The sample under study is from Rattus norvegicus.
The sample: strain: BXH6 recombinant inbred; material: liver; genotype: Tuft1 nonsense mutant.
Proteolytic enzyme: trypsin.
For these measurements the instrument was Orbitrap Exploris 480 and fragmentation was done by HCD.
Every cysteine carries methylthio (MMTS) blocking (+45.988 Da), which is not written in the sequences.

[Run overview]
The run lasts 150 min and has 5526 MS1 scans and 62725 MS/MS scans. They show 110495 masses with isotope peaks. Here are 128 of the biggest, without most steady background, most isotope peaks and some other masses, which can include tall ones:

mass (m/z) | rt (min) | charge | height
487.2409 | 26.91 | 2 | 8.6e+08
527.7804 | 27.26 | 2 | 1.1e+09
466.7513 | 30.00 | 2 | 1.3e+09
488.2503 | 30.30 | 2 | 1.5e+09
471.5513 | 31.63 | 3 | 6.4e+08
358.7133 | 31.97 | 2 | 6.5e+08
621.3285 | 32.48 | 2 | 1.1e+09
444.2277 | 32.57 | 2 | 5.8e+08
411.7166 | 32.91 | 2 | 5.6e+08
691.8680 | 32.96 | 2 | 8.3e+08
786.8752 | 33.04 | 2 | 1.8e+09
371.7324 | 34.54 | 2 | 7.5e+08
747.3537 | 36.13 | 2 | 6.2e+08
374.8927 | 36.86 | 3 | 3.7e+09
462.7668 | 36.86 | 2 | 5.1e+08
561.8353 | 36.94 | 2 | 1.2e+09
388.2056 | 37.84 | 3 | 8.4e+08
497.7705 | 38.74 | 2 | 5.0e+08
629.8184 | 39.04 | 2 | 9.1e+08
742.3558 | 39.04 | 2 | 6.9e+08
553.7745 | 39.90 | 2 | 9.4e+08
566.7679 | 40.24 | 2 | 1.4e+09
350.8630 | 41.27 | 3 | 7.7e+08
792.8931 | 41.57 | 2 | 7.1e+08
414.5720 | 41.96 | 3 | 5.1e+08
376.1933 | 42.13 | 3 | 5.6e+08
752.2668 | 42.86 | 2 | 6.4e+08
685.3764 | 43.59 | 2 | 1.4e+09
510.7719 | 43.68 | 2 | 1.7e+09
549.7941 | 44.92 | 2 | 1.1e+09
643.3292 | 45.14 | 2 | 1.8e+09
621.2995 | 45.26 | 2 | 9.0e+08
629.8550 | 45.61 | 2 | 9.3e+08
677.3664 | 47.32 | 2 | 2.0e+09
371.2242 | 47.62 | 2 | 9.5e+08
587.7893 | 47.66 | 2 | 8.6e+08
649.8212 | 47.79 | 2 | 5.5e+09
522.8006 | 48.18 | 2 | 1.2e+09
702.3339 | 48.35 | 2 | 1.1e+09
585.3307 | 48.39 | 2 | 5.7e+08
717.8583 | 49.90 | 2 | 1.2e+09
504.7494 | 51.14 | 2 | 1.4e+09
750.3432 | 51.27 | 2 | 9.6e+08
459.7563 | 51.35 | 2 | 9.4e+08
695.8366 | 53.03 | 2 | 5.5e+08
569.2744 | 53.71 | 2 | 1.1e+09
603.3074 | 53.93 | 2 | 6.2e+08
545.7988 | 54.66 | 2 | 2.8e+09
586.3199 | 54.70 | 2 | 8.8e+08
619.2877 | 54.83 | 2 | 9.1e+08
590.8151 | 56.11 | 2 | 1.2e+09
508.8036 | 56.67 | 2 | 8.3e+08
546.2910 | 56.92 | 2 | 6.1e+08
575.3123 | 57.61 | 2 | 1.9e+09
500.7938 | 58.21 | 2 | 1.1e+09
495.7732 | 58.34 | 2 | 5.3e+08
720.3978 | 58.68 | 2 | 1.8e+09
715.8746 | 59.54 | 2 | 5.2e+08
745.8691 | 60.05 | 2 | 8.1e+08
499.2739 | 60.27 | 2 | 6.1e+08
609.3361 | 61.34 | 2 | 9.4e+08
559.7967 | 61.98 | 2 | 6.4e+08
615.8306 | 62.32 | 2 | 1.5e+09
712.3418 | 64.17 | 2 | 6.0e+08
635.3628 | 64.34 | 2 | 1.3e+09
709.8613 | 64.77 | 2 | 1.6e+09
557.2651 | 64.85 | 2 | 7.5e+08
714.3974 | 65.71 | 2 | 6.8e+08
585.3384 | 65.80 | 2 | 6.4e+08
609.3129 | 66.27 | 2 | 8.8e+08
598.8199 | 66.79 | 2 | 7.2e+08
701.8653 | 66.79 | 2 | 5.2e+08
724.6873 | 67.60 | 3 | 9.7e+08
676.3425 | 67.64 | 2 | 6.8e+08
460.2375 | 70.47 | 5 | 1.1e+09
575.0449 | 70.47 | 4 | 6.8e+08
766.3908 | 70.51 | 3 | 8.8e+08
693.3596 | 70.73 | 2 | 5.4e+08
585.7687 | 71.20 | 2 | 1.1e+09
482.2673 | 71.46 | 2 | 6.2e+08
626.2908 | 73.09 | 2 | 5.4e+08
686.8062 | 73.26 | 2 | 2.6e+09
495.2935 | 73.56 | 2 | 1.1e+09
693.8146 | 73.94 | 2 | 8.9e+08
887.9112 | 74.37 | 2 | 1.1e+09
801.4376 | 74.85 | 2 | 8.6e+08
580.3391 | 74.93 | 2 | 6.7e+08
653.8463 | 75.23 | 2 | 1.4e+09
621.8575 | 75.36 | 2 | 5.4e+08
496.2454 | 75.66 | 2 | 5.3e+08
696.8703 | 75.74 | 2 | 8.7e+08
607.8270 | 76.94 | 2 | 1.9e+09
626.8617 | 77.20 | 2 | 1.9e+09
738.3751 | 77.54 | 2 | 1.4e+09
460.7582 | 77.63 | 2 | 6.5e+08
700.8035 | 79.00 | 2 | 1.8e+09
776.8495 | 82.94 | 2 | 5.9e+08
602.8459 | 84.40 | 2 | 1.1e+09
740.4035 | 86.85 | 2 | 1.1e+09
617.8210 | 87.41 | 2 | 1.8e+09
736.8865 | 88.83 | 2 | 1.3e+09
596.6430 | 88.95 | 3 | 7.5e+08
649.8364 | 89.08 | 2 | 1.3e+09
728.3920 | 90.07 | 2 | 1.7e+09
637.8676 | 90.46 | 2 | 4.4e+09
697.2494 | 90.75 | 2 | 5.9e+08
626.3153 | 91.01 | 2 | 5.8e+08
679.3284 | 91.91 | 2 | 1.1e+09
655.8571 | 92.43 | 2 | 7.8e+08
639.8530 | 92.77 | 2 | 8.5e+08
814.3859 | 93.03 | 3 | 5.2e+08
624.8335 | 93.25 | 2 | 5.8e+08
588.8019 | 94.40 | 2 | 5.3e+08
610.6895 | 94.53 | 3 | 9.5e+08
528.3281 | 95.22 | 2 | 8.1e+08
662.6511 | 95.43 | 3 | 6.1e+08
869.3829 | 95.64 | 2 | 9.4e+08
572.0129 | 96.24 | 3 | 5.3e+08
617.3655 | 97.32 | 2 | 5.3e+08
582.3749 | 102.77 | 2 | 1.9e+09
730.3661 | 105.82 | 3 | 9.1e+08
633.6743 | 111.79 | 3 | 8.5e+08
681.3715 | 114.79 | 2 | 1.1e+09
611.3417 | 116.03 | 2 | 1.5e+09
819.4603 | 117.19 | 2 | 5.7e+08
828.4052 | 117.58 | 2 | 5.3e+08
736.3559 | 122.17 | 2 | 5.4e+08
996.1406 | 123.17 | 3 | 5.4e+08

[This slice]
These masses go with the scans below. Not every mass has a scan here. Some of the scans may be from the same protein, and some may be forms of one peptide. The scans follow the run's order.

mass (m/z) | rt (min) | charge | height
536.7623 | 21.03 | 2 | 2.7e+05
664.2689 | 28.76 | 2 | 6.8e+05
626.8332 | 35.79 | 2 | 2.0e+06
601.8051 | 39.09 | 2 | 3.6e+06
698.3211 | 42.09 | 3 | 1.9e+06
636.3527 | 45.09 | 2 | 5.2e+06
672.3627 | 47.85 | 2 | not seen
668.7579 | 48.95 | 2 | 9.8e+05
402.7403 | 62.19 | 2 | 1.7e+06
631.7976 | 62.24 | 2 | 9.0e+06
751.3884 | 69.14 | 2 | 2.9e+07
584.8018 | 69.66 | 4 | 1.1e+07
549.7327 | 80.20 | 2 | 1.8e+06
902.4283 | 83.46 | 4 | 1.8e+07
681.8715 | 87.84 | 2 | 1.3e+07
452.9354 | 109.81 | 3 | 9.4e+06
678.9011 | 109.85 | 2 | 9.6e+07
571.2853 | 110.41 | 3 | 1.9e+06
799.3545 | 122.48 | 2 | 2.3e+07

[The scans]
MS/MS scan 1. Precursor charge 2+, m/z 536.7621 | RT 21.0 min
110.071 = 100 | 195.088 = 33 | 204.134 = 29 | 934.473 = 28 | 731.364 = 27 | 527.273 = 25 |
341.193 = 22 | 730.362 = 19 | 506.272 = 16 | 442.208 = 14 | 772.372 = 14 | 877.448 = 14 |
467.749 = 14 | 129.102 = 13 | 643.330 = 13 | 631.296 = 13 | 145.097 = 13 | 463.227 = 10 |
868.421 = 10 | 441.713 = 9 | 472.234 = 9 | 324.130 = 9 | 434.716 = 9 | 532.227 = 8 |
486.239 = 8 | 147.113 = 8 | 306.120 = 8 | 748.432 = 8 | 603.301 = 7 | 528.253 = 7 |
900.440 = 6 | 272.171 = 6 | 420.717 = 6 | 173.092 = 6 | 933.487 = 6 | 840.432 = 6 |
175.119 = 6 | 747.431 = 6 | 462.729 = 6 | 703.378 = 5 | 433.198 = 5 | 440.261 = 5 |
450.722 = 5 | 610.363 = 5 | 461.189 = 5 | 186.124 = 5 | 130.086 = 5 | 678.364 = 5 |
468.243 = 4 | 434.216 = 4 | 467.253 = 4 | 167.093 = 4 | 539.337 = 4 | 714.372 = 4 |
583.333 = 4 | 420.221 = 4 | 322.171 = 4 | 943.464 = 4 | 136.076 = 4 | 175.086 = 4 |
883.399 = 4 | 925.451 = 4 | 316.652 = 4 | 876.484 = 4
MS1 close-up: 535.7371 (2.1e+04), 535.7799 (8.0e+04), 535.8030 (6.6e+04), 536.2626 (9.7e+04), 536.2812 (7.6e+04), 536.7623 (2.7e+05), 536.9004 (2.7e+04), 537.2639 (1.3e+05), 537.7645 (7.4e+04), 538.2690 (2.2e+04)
Interpreted peaks:
imm H: 110.07
y4: 506.27
y7-17(2+): 442.21
y6: 772.37
y5: 643.33
a2: 145.10
y7-18(2+): 441.71
y8(2+): 486.24
precursor-17(2+): 528.25
y7: 900.44
y2: 272.17
b2: 173.09
y1: 175.12
y7(2+): 450.72
y5(2+): 322.17
y7-17: 883.40
ID: TAQEHSFPR, probability 99%
From: DDB1- and CUL4-associated factor 11 (Dcaf11, Q5M9G8)

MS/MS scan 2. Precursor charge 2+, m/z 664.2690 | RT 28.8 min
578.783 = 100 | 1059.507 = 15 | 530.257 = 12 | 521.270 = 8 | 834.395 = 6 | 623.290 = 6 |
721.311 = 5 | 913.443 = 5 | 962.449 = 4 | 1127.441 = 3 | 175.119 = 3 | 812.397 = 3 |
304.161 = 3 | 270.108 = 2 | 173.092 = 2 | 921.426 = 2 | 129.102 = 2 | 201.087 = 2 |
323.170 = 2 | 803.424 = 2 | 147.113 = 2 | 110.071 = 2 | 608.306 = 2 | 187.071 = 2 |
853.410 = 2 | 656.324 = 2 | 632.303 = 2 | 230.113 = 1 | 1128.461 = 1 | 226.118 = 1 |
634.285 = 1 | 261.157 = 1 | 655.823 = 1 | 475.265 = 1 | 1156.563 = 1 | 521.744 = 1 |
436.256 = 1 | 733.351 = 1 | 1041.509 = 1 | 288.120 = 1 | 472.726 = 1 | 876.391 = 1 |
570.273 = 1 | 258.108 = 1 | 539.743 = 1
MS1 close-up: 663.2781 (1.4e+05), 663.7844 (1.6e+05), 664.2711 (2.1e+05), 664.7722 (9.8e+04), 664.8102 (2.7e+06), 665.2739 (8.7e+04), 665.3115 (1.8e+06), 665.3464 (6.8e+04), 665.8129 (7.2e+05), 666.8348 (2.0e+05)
Interpreted peaks:
y8: 834.40
y11: 1127.44
y1: 175.12
a2: 173.09
y9: 921.43
b2: 201.09
a3: 230.11
y5: 475.27
y7: 733.35
b3: 258.11
ID: AEGCSTEEGSGVR, probability 90%
From: Cleavage and polyadenylation specific factor 1 (Cpsf1, A0A0G2JYV2)
Probable co-eluting peptide: ADTQTYQPYNK, 2+, precursor 664.81. Ions: y1 147.11, b2 187.07, y2 261.16, b3 288.12, y4 521.27, y6 812.40, y7 913.44

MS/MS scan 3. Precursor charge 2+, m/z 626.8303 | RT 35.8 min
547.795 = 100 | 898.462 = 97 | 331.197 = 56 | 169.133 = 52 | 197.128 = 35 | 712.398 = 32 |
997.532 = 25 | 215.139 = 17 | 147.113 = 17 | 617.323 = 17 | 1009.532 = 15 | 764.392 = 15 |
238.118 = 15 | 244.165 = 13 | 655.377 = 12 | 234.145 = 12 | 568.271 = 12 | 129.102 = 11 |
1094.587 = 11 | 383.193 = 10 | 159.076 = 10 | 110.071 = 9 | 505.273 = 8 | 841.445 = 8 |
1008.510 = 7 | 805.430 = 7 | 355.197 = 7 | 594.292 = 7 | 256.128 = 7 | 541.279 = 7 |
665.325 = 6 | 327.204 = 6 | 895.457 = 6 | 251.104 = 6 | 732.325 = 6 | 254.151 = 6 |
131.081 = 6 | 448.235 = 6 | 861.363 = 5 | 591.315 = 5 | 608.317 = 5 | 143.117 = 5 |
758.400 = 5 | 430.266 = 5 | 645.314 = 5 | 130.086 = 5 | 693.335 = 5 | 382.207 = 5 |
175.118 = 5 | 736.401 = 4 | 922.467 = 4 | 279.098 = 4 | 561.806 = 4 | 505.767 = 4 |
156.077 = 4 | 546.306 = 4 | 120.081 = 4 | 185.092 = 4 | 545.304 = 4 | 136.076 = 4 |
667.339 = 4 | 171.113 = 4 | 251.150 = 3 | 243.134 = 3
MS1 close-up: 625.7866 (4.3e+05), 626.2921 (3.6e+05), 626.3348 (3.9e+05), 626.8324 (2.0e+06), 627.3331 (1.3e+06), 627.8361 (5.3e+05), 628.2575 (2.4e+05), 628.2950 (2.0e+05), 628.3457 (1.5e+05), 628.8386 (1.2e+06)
Interpreted peaks:
y11(2+): 547.80
y9: 898.46
y3: 331.20
int(PV-28): 169.13
int(PV): 197.13
y7: 712.40
y10: 997.53
y1: 147.11
b3-18: 238.12
y6: 655.38
y2: 234.15
y1-18: 129.10
y11: 1094.59
int(PVGE): 383.19
b2: 159.08
y8: 841.45
b4: 355.20
b3: 256.13
a4: 327.20
int(PVG): 254.15
a2: 131.08
y12(2+): 591.32
y4: 430.27
y1-17: 130.09
int(GPQV): 382.21
b10: 922.47
int(SP): 185.09
ID: ASPVGEGPQVPSK, probability 99%
From: Cdc42 effector protein 1 (Cdc42ep1, A1A5P0)

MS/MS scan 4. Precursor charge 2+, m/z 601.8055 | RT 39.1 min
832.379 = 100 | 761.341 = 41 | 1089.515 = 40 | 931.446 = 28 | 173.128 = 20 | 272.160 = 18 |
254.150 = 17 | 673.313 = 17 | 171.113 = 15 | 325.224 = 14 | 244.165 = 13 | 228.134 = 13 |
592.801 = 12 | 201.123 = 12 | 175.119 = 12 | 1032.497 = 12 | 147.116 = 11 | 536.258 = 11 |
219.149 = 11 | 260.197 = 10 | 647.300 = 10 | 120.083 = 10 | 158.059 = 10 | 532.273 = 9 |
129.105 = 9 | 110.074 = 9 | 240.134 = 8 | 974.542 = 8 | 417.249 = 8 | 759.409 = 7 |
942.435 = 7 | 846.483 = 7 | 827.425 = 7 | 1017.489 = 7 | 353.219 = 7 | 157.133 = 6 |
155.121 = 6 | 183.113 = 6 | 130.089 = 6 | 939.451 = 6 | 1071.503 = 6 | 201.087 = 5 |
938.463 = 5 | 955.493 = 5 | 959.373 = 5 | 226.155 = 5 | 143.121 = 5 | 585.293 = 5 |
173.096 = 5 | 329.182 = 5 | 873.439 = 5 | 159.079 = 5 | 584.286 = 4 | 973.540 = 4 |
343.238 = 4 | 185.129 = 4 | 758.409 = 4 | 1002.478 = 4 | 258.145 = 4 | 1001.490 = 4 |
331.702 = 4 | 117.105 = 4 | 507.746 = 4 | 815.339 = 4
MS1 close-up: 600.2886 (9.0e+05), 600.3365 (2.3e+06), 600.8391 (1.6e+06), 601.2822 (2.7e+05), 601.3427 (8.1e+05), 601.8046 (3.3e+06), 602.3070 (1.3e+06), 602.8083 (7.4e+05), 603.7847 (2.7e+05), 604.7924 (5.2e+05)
Interpreted peaks:
y7: 832.38
y6: 761.34
y10: 1089.52
y8: 931.45
int(TV-28): 173.13
b3: 272.16
b3-18: 254.15
b2: 171.11
a3: 244.17
precursor-18(2+): 592.80
int(TV): 201.12
y1: 175.12
y9: 1032.50
y10-18(2+): 536.26
y5: 647.30
y4: 532.27
int(GTV-18): 240.13
y3: 417.25
b4-18: 353.22
int(TV-18): 183.11
y10-18: 1071.50
int(GTVA): 329.18
int(GTV): 258.15
y9-18(2+): 507.75
ID: IGTVANDDLER, probability 99%
From: NBAS subunit of NRZ tethering complex (Nbas, F1M0U5)

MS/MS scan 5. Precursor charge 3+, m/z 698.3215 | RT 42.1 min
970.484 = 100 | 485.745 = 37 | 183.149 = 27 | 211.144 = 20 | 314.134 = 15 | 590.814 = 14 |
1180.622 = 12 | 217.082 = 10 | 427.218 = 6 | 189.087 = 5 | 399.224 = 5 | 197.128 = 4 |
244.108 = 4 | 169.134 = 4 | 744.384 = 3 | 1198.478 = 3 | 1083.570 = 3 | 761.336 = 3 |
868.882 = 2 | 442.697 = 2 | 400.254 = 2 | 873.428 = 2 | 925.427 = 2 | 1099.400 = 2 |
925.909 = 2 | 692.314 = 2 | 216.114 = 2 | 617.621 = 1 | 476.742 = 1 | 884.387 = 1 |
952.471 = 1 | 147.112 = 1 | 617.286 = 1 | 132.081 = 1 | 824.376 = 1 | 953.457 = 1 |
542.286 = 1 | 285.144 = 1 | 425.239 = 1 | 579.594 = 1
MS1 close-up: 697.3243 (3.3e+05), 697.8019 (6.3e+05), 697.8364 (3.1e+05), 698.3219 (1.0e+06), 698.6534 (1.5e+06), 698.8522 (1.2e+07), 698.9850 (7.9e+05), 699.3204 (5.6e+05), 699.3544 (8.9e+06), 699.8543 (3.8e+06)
Interpreted peaks:
b2: 244.11
y14(2+): 761.34
y16(2+): 868.88
y8(2+): 442.70
y17(2+): 925.43
precursor-18(3+): 692.31
a2: 216.11
y17(3+) 13C: 617.62
y8: 884.39
y17(3+): 617.29
y16(3+): 579.59
ID: GWLSQHTGNLDGEDHAAER, probability 90%
From: Mitochondrial ribosomal protein S24 (Mrps24, A9UMV2)
Probable co-eluting peptide: SEPIPETNEGPVK, 2+, precursor 698.86. Ions: y1 147.11, b2 217.08, b3 314.13, y4 400.25, b4 427.22, y7 744.38, y8 873.43, y9 970.48, y10 1083.57, y11 1180.62

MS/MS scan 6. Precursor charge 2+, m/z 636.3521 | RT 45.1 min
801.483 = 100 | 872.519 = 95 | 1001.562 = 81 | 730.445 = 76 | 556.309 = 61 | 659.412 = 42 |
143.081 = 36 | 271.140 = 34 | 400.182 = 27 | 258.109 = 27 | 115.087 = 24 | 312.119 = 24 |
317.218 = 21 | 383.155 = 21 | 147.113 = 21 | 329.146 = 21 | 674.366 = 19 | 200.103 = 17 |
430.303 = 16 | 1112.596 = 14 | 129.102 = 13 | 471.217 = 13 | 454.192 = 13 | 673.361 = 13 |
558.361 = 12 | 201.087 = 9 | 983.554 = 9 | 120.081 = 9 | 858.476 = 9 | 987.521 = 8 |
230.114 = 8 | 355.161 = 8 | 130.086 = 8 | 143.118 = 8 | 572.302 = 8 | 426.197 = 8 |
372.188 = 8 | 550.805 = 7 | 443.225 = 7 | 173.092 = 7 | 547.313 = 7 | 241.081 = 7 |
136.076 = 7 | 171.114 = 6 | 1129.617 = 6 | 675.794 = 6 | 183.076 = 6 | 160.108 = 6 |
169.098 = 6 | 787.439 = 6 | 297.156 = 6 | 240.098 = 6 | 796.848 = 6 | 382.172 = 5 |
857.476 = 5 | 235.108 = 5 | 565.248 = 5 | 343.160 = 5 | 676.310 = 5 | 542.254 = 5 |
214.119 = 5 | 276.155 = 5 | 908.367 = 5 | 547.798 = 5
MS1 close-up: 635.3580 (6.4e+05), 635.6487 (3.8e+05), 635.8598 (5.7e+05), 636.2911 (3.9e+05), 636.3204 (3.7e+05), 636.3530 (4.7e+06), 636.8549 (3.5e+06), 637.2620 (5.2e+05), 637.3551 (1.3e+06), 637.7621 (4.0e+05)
Interpreted peaks:
y8: 801.48
y9: 872.52
y10: 1001.56
y7: 730.45
y11-18(2+): 556.31
y6: 659.41
b2: 143.08
b3: 271.14
b4: 400.18
int(QE): 258.11
a2: 115.09
y3: 317.22
b4-17: 383.16
y1: 147.11
int(AQE): 329.15
int(AQ): 200.10
y4: 430.30
y11-17: 1112.60
y1-18: 129.10
b5: 471.22
b5-17: 454.19
y5: 558.36
int(EA): 201.09
y10-18: 983.55
int(TQ): 230.11
y1-17: 130.09
int(LG-28): 143.12
a4: 372.19
a5: 443.23
int(AT): 173.09
int(LG): 171.11
y11: 1129.62
int(EA-18): 183.08
int(QE-18): 240.10
b4-18: 382.17
int(EAAA): 343.16
b6: 542.25
int(AAA): 214.12
ID: AAQEAAATQLGLK, probability 99%
From: Amine oxidase (Ppox, D3ZVN7)

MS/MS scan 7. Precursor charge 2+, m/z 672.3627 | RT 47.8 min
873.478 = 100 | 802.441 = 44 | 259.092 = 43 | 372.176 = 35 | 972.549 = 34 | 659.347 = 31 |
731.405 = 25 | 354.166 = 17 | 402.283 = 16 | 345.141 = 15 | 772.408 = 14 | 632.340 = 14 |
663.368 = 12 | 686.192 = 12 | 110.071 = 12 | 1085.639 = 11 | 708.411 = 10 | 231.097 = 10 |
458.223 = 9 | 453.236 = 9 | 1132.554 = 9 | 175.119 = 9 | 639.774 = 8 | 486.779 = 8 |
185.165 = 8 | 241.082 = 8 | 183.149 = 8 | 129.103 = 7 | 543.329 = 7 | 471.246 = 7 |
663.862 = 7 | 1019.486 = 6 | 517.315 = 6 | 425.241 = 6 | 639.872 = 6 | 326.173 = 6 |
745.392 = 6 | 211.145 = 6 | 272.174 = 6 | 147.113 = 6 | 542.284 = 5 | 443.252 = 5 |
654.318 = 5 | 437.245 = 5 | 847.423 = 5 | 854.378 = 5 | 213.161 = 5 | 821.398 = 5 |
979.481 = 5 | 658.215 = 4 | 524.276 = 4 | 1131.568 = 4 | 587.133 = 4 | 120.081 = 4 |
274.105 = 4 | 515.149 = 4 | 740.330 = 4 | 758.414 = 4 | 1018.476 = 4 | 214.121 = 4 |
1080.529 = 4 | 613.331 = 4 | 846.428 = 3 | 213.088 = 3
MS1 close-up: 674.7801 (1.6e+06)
Interpreted peaks:
y8: 873.48
y7: 802.44
b2: 259.09
b3: 372.18
y9: 972.55
y6: 731.41
b3-18: 354.17
y3: 402.28
y5: 632.34
precursor-18(2+): 663.37
y10: 1085.64
a2: 231.10
b4-18: 453.24
y9(2+): 486.78
int(LV-28): 185.17
b2-18: 241.08
y1-18: 129.10
y10(2+): 543.33
b4: 471.25
y4: 517.32
y1: 147.11
b5: 542.28
a4: 443.25
y8(2+): 437.25
int(LV): 213.16
b5-18: 524.28
b6: 613.33
ID: EELVAAVDDVRK, probability 99%
From: Catenin alpha-1 (Ctnna1, Q5U302)

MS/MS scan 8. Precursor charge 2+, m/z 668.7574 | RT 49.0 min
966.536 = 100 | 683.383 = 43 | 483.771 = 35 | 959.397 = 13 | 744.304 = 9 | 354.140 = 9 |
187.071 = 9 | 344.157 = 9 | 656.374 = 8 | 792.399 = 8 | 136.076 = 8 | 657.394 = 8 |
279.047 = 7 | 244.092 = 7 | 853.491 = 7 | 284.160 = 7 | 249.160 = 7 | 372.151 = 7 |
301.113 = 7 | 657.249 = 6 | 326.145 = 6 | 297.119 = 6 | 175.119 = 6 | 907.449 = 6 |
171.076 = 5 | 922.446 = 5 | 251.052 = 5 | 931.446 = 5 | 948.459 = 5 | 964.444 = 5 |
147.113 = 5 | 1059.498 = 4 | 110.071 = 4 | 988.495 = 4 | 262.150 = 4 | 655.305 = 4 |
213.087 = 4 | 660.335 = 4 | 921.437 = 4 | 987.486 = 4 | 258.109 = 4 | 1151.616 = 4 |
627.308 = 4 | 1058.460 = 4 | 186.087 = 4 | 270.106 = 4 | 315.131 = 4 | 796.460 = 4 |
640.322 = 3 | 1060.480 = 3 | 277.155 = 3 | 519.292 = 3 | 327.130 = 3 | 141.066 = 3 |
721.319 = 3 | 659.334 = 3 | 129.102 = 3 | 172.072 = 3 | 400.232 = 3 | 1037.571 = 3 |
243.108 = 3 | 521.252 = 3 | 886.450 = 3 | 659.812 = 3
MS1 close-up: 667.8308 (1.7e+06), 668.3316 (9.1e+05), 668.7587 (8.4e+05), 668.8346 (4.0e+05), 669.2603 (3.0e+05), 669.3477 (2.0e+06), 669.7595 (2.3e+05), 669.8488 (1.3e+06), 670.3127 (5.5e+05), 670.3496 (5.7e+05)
Interpreted peaks:
y8: 959.40
y6: 744.30
imm Y: 136.08
b2: 279.05
a2: 251.05
y1: 147.11
y9: 1058.46
y1-18: 129.10
ID: ECVSQSPTCYK, probability 90%
From: NBAS subunit of NRZ tethering complex (Nbas, F1M0U5)

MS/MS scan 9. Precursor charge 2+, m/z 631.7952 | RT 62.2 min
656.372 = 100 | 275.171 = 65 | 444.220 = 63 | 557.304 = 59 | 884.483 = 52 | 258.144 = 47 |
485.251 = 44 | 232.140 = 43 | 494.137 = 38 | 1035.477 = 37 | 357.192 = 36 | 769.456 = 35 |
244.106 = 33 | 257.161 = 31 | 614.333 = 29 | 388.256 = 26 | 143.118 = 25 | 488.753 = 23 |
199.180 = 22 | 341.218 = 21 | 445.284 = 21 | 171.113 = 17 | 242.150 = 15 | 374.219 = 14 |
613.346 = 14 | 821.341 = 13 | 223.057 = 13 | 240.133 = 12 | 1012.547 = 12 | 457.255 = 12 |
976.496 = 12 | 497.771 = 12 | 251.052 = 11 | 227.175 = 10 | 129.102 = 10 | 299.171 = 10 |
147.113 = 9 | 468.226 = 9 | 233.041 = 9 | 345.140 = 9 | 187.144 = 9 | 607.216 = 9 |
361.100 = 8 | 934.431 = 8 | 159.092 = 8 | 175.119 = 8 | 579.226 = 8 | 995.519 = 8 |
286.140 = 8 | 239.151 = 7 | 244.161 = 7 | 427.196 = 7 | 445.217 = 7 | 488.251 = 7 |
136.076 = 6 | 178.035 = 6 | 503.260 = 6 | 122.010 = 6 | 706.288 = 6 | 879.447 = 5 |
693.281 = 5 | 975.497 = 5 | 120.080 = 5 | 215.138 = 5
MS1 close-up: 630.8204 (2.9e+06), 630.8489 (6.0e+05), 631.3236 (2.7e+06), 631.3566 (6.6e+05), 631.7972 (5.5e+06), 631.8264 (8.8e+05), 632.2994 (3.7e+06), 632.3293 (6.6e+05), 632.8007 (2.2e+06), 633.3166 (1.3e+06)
Interpreted peaks:
y6: 656.37
y4: 444.22
y5: 557.30
y8: 884.48
y2: 232.14
b4: 494.14
y7: 769.46
a2: 223.06
y9: 1012.55
y9-18(2+): 497.77
b2: 251.05
b2-18: 233.04
int(TQD): 345.14
b5: 607.22
b3-18: 361.10
y1: 175.12
a5: 579.23
y9-17: 995.52
y4-17: 427.20
a1: 122.01
b6: 706.29
ID: CTQDIVLPDGR, probability 99%
From: Cytochrome P450 4F4 (Cyp4f4, P51869) (or a close relative)

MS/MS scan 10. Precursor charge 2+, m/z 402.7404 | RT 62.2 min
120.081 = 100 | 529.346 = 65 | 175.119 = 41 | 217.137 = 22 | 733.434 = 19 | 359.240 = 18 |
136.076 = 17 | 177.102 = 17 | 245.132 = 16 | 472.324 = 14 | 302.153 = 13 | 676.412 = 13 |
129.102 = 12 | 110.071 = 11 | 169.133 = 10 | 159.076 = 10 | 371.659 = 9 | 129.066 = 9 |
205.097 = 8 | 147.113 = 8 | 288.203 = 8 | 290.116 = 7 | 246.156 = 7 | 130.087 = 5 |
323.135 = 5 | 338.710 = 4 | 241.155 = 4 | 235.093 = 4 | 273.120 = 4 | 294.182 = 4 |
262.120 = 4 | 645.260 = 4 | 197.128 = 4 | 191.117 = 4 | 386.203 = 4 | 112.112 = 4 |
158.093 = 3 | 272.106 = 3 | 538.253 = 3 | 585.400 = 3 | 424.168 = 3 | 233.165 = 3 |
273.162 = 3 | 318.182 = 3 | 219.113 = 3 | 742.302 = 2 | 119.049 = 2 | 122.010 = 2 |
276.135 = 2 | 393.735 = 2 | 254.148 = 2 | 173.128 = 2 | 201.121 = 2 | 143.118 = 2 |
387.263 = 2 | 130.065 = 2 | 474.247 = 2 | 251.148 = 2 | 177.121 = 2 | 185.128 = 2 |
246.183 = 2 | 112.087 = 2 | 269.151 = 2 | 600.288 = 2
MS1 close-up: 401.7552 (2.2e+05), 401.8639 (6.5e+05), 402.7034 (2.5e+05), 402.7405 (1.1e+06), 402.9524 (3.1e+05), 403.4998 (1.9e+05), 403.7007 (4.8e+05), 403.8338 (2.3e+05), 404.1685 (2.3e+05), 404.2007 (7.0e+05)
Interpreted peaks:
imm F: 120.08
y5: 529.35
y1: 175.12
y7: 733.43
y3: 359.24
int(GF-28): 177.10
y4: 472.32
y6: 676.41
b2: 129.07
int(GF): 205.10
y2: 246.16
y6(2+): 338.71
int(GFG): 262.12
y1-17: 158.09
int(FGL): 318.18
b3: 276.14
precursor-18(2+): 393.74
int(LA): 185.13
imm R-17: 112.09
ID: AGFGLLAR, probability 98%
From: RNA helicase (Dhx58, D3ZD46)

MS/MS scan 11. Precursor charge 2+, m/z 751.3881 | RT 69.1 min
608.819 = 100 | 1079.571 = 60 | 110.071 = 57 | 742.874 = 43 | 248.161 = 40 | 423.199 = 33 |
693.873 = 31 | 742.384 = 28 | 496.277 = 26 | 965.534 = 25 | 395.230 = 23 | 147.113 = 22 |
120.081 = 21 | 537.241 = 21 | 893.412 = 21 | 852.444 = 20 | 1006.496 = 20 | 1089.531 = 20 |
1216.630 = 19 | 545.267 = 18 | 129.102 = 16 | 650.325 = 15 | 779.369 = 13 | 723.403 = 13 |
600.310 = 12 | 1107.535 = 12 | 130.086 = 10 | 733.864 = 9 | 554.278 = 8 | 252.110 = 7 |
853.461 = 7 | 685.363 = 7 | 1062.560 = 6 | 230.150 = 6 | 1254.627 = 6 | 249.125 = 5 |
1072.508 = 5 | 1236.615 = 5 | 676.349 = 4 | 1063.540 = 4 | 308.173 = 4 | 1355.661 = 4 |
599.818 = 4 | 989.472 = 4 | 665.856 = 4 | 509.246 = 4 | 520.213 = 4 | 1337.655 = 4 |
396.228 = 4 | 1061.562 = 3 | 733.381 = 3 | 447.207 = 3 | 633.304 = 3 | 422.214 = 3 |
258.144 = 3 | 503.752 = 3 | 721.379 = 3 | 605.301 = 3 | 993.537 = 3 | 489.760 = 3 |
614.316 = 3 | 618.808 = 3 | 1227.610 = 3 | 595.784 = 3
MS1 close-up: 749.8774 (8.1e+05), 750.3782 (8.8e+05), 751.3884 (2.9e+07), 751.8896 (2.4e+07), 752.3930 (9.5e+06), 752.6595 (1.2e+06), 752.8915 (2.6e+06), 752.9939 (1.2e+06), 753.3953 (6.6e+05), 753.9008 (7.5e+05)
Interpreted peaks:
y10(2+): 608.82
y9: 1079.57
imm H: 110.07
precursor-17(2+): 742.87
y2: 248.16
b4: 423.20
y12(2+): 693.87
precursor-18(2+): 742.38
y4: 496.28
y8: 965.53
y3: 395.23
y1: 147.11
imm F: 120.08
b5: 537.24
b8: 893.41
y7: 852.44
b9: 1006.50
b10-18: 1089.53
y10: 1216.63
b10-18(2+): 545.27
y1-18: 129.10
b6: 650.33
b7: 779.37
y6: 723.40
y10-17(2+): 600.31
b10: 1107.54
y1-17: 130.09
b10(2+): 554.28
int(HN): 252.11
y12-17(2+): 685.36
y2-18: 230.15
int(TF): 249.13
int(GIH): 308.17
b12: 1355.66
y10-18(2+): 599.82
b9-17: 989.47
a5: 509.25
b5-17: 520.21
b12-18: 1337.66
y9-18: 1061.56
b8(2+): 447.21
b6-17: 633.30
int(GIHN): 422.21
a3: 258.14
b9(2+): 503.75
b11-18(2+): 618.81
ID: DGIHNLENITFTK, probability 99%
From: Proteasome subunit beta type-2 (Psmb2, P40307)

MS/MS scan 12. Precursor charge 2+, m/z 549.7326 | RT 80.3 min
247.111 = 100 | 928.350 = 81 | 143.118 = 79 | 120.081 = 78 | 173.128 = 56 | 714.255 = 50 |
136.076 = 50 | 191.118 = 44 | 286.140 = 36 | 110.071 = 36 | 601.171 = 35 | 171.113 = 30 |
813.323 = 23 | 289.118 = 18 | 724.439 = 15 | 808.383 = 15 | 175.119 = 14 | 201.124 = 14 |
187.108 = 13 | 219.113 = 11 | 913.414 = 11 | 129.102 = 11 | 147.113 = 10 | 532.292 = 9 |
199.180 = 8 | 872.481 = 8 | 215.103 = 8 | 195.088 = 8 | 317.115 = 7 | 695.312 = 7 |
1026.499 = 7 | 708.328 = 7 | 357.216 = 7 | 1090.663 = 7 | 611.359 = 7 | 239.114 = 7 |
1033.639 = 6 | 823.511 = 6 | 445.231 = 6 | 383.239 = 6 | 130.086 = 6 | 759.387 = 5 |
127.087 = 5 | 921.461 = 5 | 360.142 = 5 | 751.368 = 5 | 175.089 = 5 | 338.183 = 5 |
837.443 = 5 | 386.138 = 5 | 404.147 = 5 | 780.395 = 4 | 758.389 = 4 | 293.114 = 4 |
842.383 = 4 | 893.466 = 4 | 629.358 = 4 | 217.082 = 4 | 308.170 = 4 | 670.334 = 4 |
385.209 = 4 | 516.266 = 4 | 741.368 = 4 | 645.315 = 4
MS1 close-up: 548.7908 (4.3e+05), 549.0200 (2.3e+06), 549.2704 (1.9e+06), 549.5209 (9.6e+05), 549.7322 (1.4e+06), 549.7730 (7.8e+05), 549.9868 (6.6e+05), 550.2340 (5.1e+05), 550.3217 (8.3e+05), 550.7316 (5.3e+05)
Interpreted peaks:
y7: 928.35
a2: 143.12
y5: 714.26
b3: 286.14
y4: 601.17
b2: 171.11
y6: 813.32
y1: 175.12
a4: 357.22
b4: 385.21
ID: AVDVLCQCR, probability 99%
From: RBR-type E3 ubiquitin transferase (Arih1, A0A8I5ZSJ6)

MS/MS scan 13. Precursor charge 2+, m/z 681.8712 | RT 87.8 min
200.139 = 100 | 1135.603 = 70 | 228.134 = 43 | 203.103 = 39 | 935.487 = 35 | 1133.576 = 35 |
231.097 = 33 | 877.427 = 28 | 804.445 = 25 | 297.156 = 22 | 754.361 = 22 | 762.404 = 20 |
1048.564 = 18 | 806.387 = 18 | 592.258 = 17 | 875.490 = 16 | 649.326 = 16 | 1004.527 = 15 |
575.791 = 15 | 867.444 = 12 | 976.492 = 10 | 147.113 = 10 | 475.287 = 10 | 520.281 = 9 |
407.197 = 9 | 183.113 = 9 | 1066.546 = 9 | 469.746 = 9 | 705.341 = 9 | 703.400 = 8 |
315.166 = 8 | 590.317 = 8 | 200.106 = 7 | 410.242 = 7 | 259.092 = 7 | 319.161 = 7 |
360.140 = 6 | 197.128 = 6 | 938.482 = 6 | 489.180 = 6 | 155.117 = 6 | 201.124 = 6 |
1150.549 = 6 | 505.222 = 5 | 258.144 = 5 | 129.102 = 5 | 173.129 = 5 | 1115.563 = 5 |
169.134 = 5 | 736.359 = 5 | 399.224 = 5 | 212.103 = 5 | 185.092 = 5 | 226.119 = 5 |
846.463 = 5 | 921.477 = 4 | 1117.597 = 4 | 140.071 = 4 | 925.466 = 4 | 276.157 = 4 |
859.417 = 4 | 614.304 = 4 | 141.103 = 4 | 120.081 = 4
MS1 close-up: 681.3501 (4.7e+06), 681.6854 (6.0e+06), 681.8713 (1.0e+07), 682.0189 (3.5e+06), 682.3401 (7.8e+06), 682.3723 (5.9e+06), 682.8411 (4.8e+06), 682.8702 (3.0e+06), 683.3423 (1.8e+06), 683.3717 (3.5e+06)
Interpreted peaks:
a2: 200.14
y10: 1135.60
b2: 228.13
y8: 935.49
y7: 804.45
b3-18: 297.16
y9: 1048.56
y1: 147.11
y4: 475.29
int(IS-18): 183.11
y6: 703.40
b3: 315.17
y5: 590.32
b4-18: 410.24
int(IS): 201.12
y2-17: 258.14
y1-18: 129.10
int(IS-28): 173.13
y10-18: 1117.60
ID: NISLMTLDSLQK, probability 99%
From: Cytochrome P450 4F4 (Cyp4f4, P51869) (or a close relative)
Probable co-eluting peptide: TEEELLEIMEK, 2+, precursor 682.34. Ions: b2 231.10, y2 276.16, b3 360.14, y3 407.20, b4 489.18, y4 520.28, y5 649.33, y6 762.40, y7 875.49, y8 1004.53, y9 1133.58

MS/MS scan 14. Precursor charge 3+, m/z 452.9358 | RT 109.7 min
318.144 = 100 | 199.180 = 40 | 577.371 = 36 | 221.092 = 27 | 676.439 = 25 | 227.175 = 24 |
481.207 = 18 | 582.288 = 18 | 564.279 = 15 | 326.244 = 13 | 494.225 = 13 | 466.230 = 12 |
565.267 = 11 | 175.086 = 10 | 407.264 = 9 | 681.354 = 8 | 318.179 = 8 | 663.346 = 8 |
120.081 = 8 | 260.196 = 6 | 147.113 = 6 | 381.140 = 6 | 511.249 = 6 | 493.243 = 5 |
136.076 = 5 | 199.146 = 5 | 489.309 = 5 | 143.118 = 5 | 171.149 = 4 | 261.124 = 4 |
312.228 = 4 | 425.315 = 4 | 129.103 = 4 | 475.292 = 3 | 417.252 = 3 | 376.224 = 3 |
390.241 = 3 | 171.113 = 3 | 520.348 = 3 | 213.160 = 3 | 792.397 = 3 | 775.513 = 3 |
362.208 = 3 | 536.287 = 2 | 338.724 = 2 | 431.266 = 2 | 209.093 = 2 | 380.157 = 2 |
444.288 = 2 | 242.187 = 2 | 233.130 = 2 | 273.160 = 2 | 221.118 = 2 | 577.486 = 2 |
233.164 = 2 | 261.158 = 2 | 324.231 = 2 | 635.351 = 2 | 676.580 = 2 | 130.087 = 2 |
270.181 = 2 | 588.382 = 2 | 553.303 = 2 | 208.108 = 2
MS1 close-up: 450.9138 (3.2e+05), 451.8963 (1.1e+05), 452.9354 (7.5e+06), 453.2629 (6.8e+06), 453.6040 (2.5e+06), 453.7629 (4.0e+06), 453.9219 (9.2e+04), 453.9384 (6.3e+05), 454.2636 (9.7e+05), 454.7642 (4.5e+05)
Interpreted peaks:
y5: 577.37
y6: 676.44
b6: 582.29
b6-18: 564.28
b5-17: 494.23
b6-17: 565.27
y3: 407.26
b7: 681.35
int(GIF): 318.18
b7-18: 663.35
imm F: 120.08
y2: 260.20
y1: 147.11
b4-17: 381.14
b5: 511.25
b5-18: 493.24
y1-18: 129.10
int(VGIF): 417.25
y3-17: 390.24
y4: 520.35
y7: 775.51
y6(2+): 338.72
int(GIFL): 431.27
b2-17: 209.09
b4-18: 380.16
y2-18: 242.19
y1-17: 130.09
int(AVV): 270.18
b2-18: 208.11
ID: QPDGIAVVGIFLK, probability 99%
From: Carbonic anhydrase 3 (Ca3, P14141)

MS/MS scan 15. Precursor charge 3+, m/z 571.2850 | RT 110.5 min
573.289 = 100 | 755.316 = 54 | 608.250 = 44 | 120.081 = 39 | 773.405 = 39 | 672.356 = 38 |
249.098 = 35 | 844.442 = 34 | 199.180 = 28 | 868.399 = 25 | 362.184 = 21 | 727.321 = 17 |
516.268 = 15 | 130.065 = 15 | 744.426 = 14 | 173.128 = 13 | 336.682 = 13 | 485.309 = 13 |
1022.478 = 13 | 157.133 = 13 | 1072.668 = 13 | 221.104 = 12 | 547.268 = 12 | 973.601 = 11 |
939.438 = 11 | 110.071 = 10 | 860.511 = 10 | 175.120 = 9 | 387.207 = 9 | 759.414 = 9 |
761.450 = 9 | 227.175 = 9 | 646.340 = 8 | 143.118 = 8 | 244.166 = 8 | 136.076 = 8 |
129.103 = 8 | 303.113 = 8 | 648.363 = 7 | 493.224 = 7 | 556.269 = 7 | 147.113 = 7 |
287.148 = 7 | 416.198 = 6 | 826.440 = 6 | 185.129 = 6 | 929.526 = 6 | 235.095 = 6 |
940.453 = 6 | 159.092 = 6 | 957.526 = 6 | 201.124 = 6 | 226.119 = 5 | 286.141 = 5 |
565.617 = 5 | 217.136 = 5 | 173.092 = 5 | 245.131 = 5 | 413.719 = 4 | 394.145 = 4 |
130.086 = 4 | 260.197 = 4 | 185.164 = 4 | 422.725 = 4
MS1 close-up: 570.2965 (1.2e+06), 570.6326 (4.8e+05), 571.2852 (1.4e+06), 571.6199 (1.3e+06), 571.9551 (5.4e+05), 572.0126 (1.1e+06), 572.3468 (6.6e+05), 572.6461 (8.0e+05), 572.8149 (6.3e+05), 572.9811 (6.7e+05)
Interpreted peaks:
y5: 573.29
b6: 755.32
b5: 608.25
imm F: 120.08
y7: 773.41
y6: 672.36
b2: 249.10
y8: 844.44
b7: 868.40
b3: 362.18
a6: 727.32
y4: 516.27
int(TV-28): 173.13
y6(2+): 336.68
b9-18: 1022.48
int(LA-28): 157.13
a2: 221.10
b8: 939.44
imm H: 110.07
y1: 175.12
y7(2+): 387.21
b4: 493.22
y5(2+): 287.15
int(LA): 185.13
y9: 957.53
int(TV): 201.12
int(LM-28): 217.14
int(AT): 173.09
int(LM): 245.13
y8-18(2+): 413.72
int(MDF): 394.15
y8(2+): 422.73
ID: [-17.0265]-QHLMDFLATVGGHFR, probability 99%
From: Tyrosine--tRNA ligase, mitochondrial (Yars2, Q5I0L3)

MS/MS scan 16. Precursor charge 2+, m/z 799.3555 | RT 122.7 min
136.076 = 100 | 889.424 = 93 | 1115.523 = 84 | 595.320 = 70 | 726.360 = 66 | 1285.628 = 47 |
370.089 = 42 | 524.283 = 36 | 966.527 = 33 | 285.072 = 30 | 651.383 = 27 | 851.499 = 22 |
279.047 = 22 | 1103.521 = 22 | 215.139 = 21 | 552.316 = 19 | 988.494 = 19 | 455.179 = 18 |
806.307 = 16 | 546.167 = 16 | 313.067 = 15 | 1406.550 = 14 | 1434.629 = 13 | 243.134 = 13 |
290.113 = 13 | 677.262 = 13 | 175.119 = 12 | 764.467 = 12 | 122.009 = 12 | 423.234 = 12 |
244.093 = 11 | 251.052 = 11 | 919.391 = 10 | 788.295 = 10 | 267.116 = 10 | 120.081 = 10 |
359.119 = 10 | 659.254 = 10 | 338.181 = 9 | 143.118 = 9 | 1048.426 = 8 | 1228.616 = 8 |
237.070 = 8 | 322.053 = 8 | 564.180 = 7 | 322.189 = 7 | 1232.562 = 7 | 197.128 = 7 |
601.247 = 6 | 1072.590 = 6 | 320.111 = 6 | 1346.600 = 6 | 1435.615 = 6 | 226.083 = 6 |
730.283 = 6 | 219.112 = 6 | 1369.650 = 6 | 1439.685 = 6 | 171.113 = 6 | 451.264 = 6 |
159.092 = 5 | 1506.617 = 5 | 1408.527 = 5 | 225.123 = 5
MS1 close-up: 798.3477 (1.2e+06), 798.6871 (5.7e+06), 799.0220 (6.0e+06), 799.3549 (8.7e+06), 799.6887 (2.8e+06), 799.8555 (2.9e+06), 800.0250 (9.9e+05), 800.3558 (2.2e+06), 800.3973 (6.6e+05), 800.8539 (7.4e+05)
Interpreted peaks:
imm Y: 136.08
y9: 1115.52
y11: 1285.63
b3: 370.09
y8: 966.53
a2: 285.07
y5: 651.38
y7: 851.50
int(TI): 215.14
y4: 552.32
b2: 313.07
y12: 1434.63
y1: 175.12
y6: 764.47
y2: 338.18
int(GL-28): 143.12
y10: 1228.62
int(TI-18): 197.13
int(CGL): 320.11
int(GL): 171.11
y3: 451.26
ID: YCGLCDSIVTIYR, probability 90%
From: Mitochondrial carrier 2 (Mtch2, A0A8I6AK45)

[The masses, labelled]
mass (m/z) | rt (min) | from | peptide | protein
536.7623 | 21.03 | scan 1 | TAQEHSFPR | Dcaf11
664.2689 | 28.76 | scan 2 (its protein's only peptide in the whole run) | AEGCSTEEGSGVR | Cpsf1 (rests on one peptide)
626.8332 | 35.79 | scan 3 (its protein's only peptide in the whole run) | ASPVGEGPQVPSK | Cdc42ep1 (rests on one peptide)
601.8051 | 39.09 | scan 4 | IGTVANDDLER | Nbas
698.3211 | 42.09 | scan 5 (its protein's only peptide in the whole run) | GWLSQHTGNLDGEDHAAER | Mrps24 (rests on one peptide)
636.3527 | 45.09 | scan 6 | AAQEAAATQLGLK | Ppox
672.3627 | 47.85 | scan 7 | EELVAAVDDVRK | Ctnna1
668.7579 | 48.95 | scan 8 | ECVSQSPTCYK | Nbas
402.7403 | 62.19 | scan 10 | AGFGLLAR | Dhx58
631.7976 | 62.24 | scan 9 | CTQDIVLPDGR | Cyp4f4 (or a close relative)
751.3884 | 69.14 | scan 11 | DGIHNLENITFTK | Psmb2
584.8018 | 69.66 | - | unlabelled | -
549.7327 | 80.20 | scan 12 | AVDVLCQCR | Arih1
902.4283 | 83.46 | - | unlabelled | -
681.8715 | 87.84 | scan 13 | NISLMTLDSLQK | Cyp4f4 (or a close relative)
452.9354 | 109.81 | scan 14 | QPDGIAVVGIFLK | Ca3
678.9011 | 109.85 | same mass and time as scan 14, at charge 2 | QPDGIAVVGIFLK | Ca3
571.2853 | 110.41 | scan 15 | [-17.0265]-QHLMDFLATVGGHFR | Yars2
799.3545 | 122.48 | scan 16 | YCGLCDSIVTIYR | Mtch2

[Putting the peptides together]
- Scans 4 and 8: 2 peptides of NBAS subunit of NRZ tethering complex (Nbas, F1M0U5). These scans cover residues 1281-1291 and 1492-1502 of its 2393 residues.
- Scans 9 and 13: 2 peptides of Cytochrome P450 4F4 (Cyp4f4, P51869). These scans cover residues 194-205 and 402-412 of its 522 residues. Each could also come from a close relative.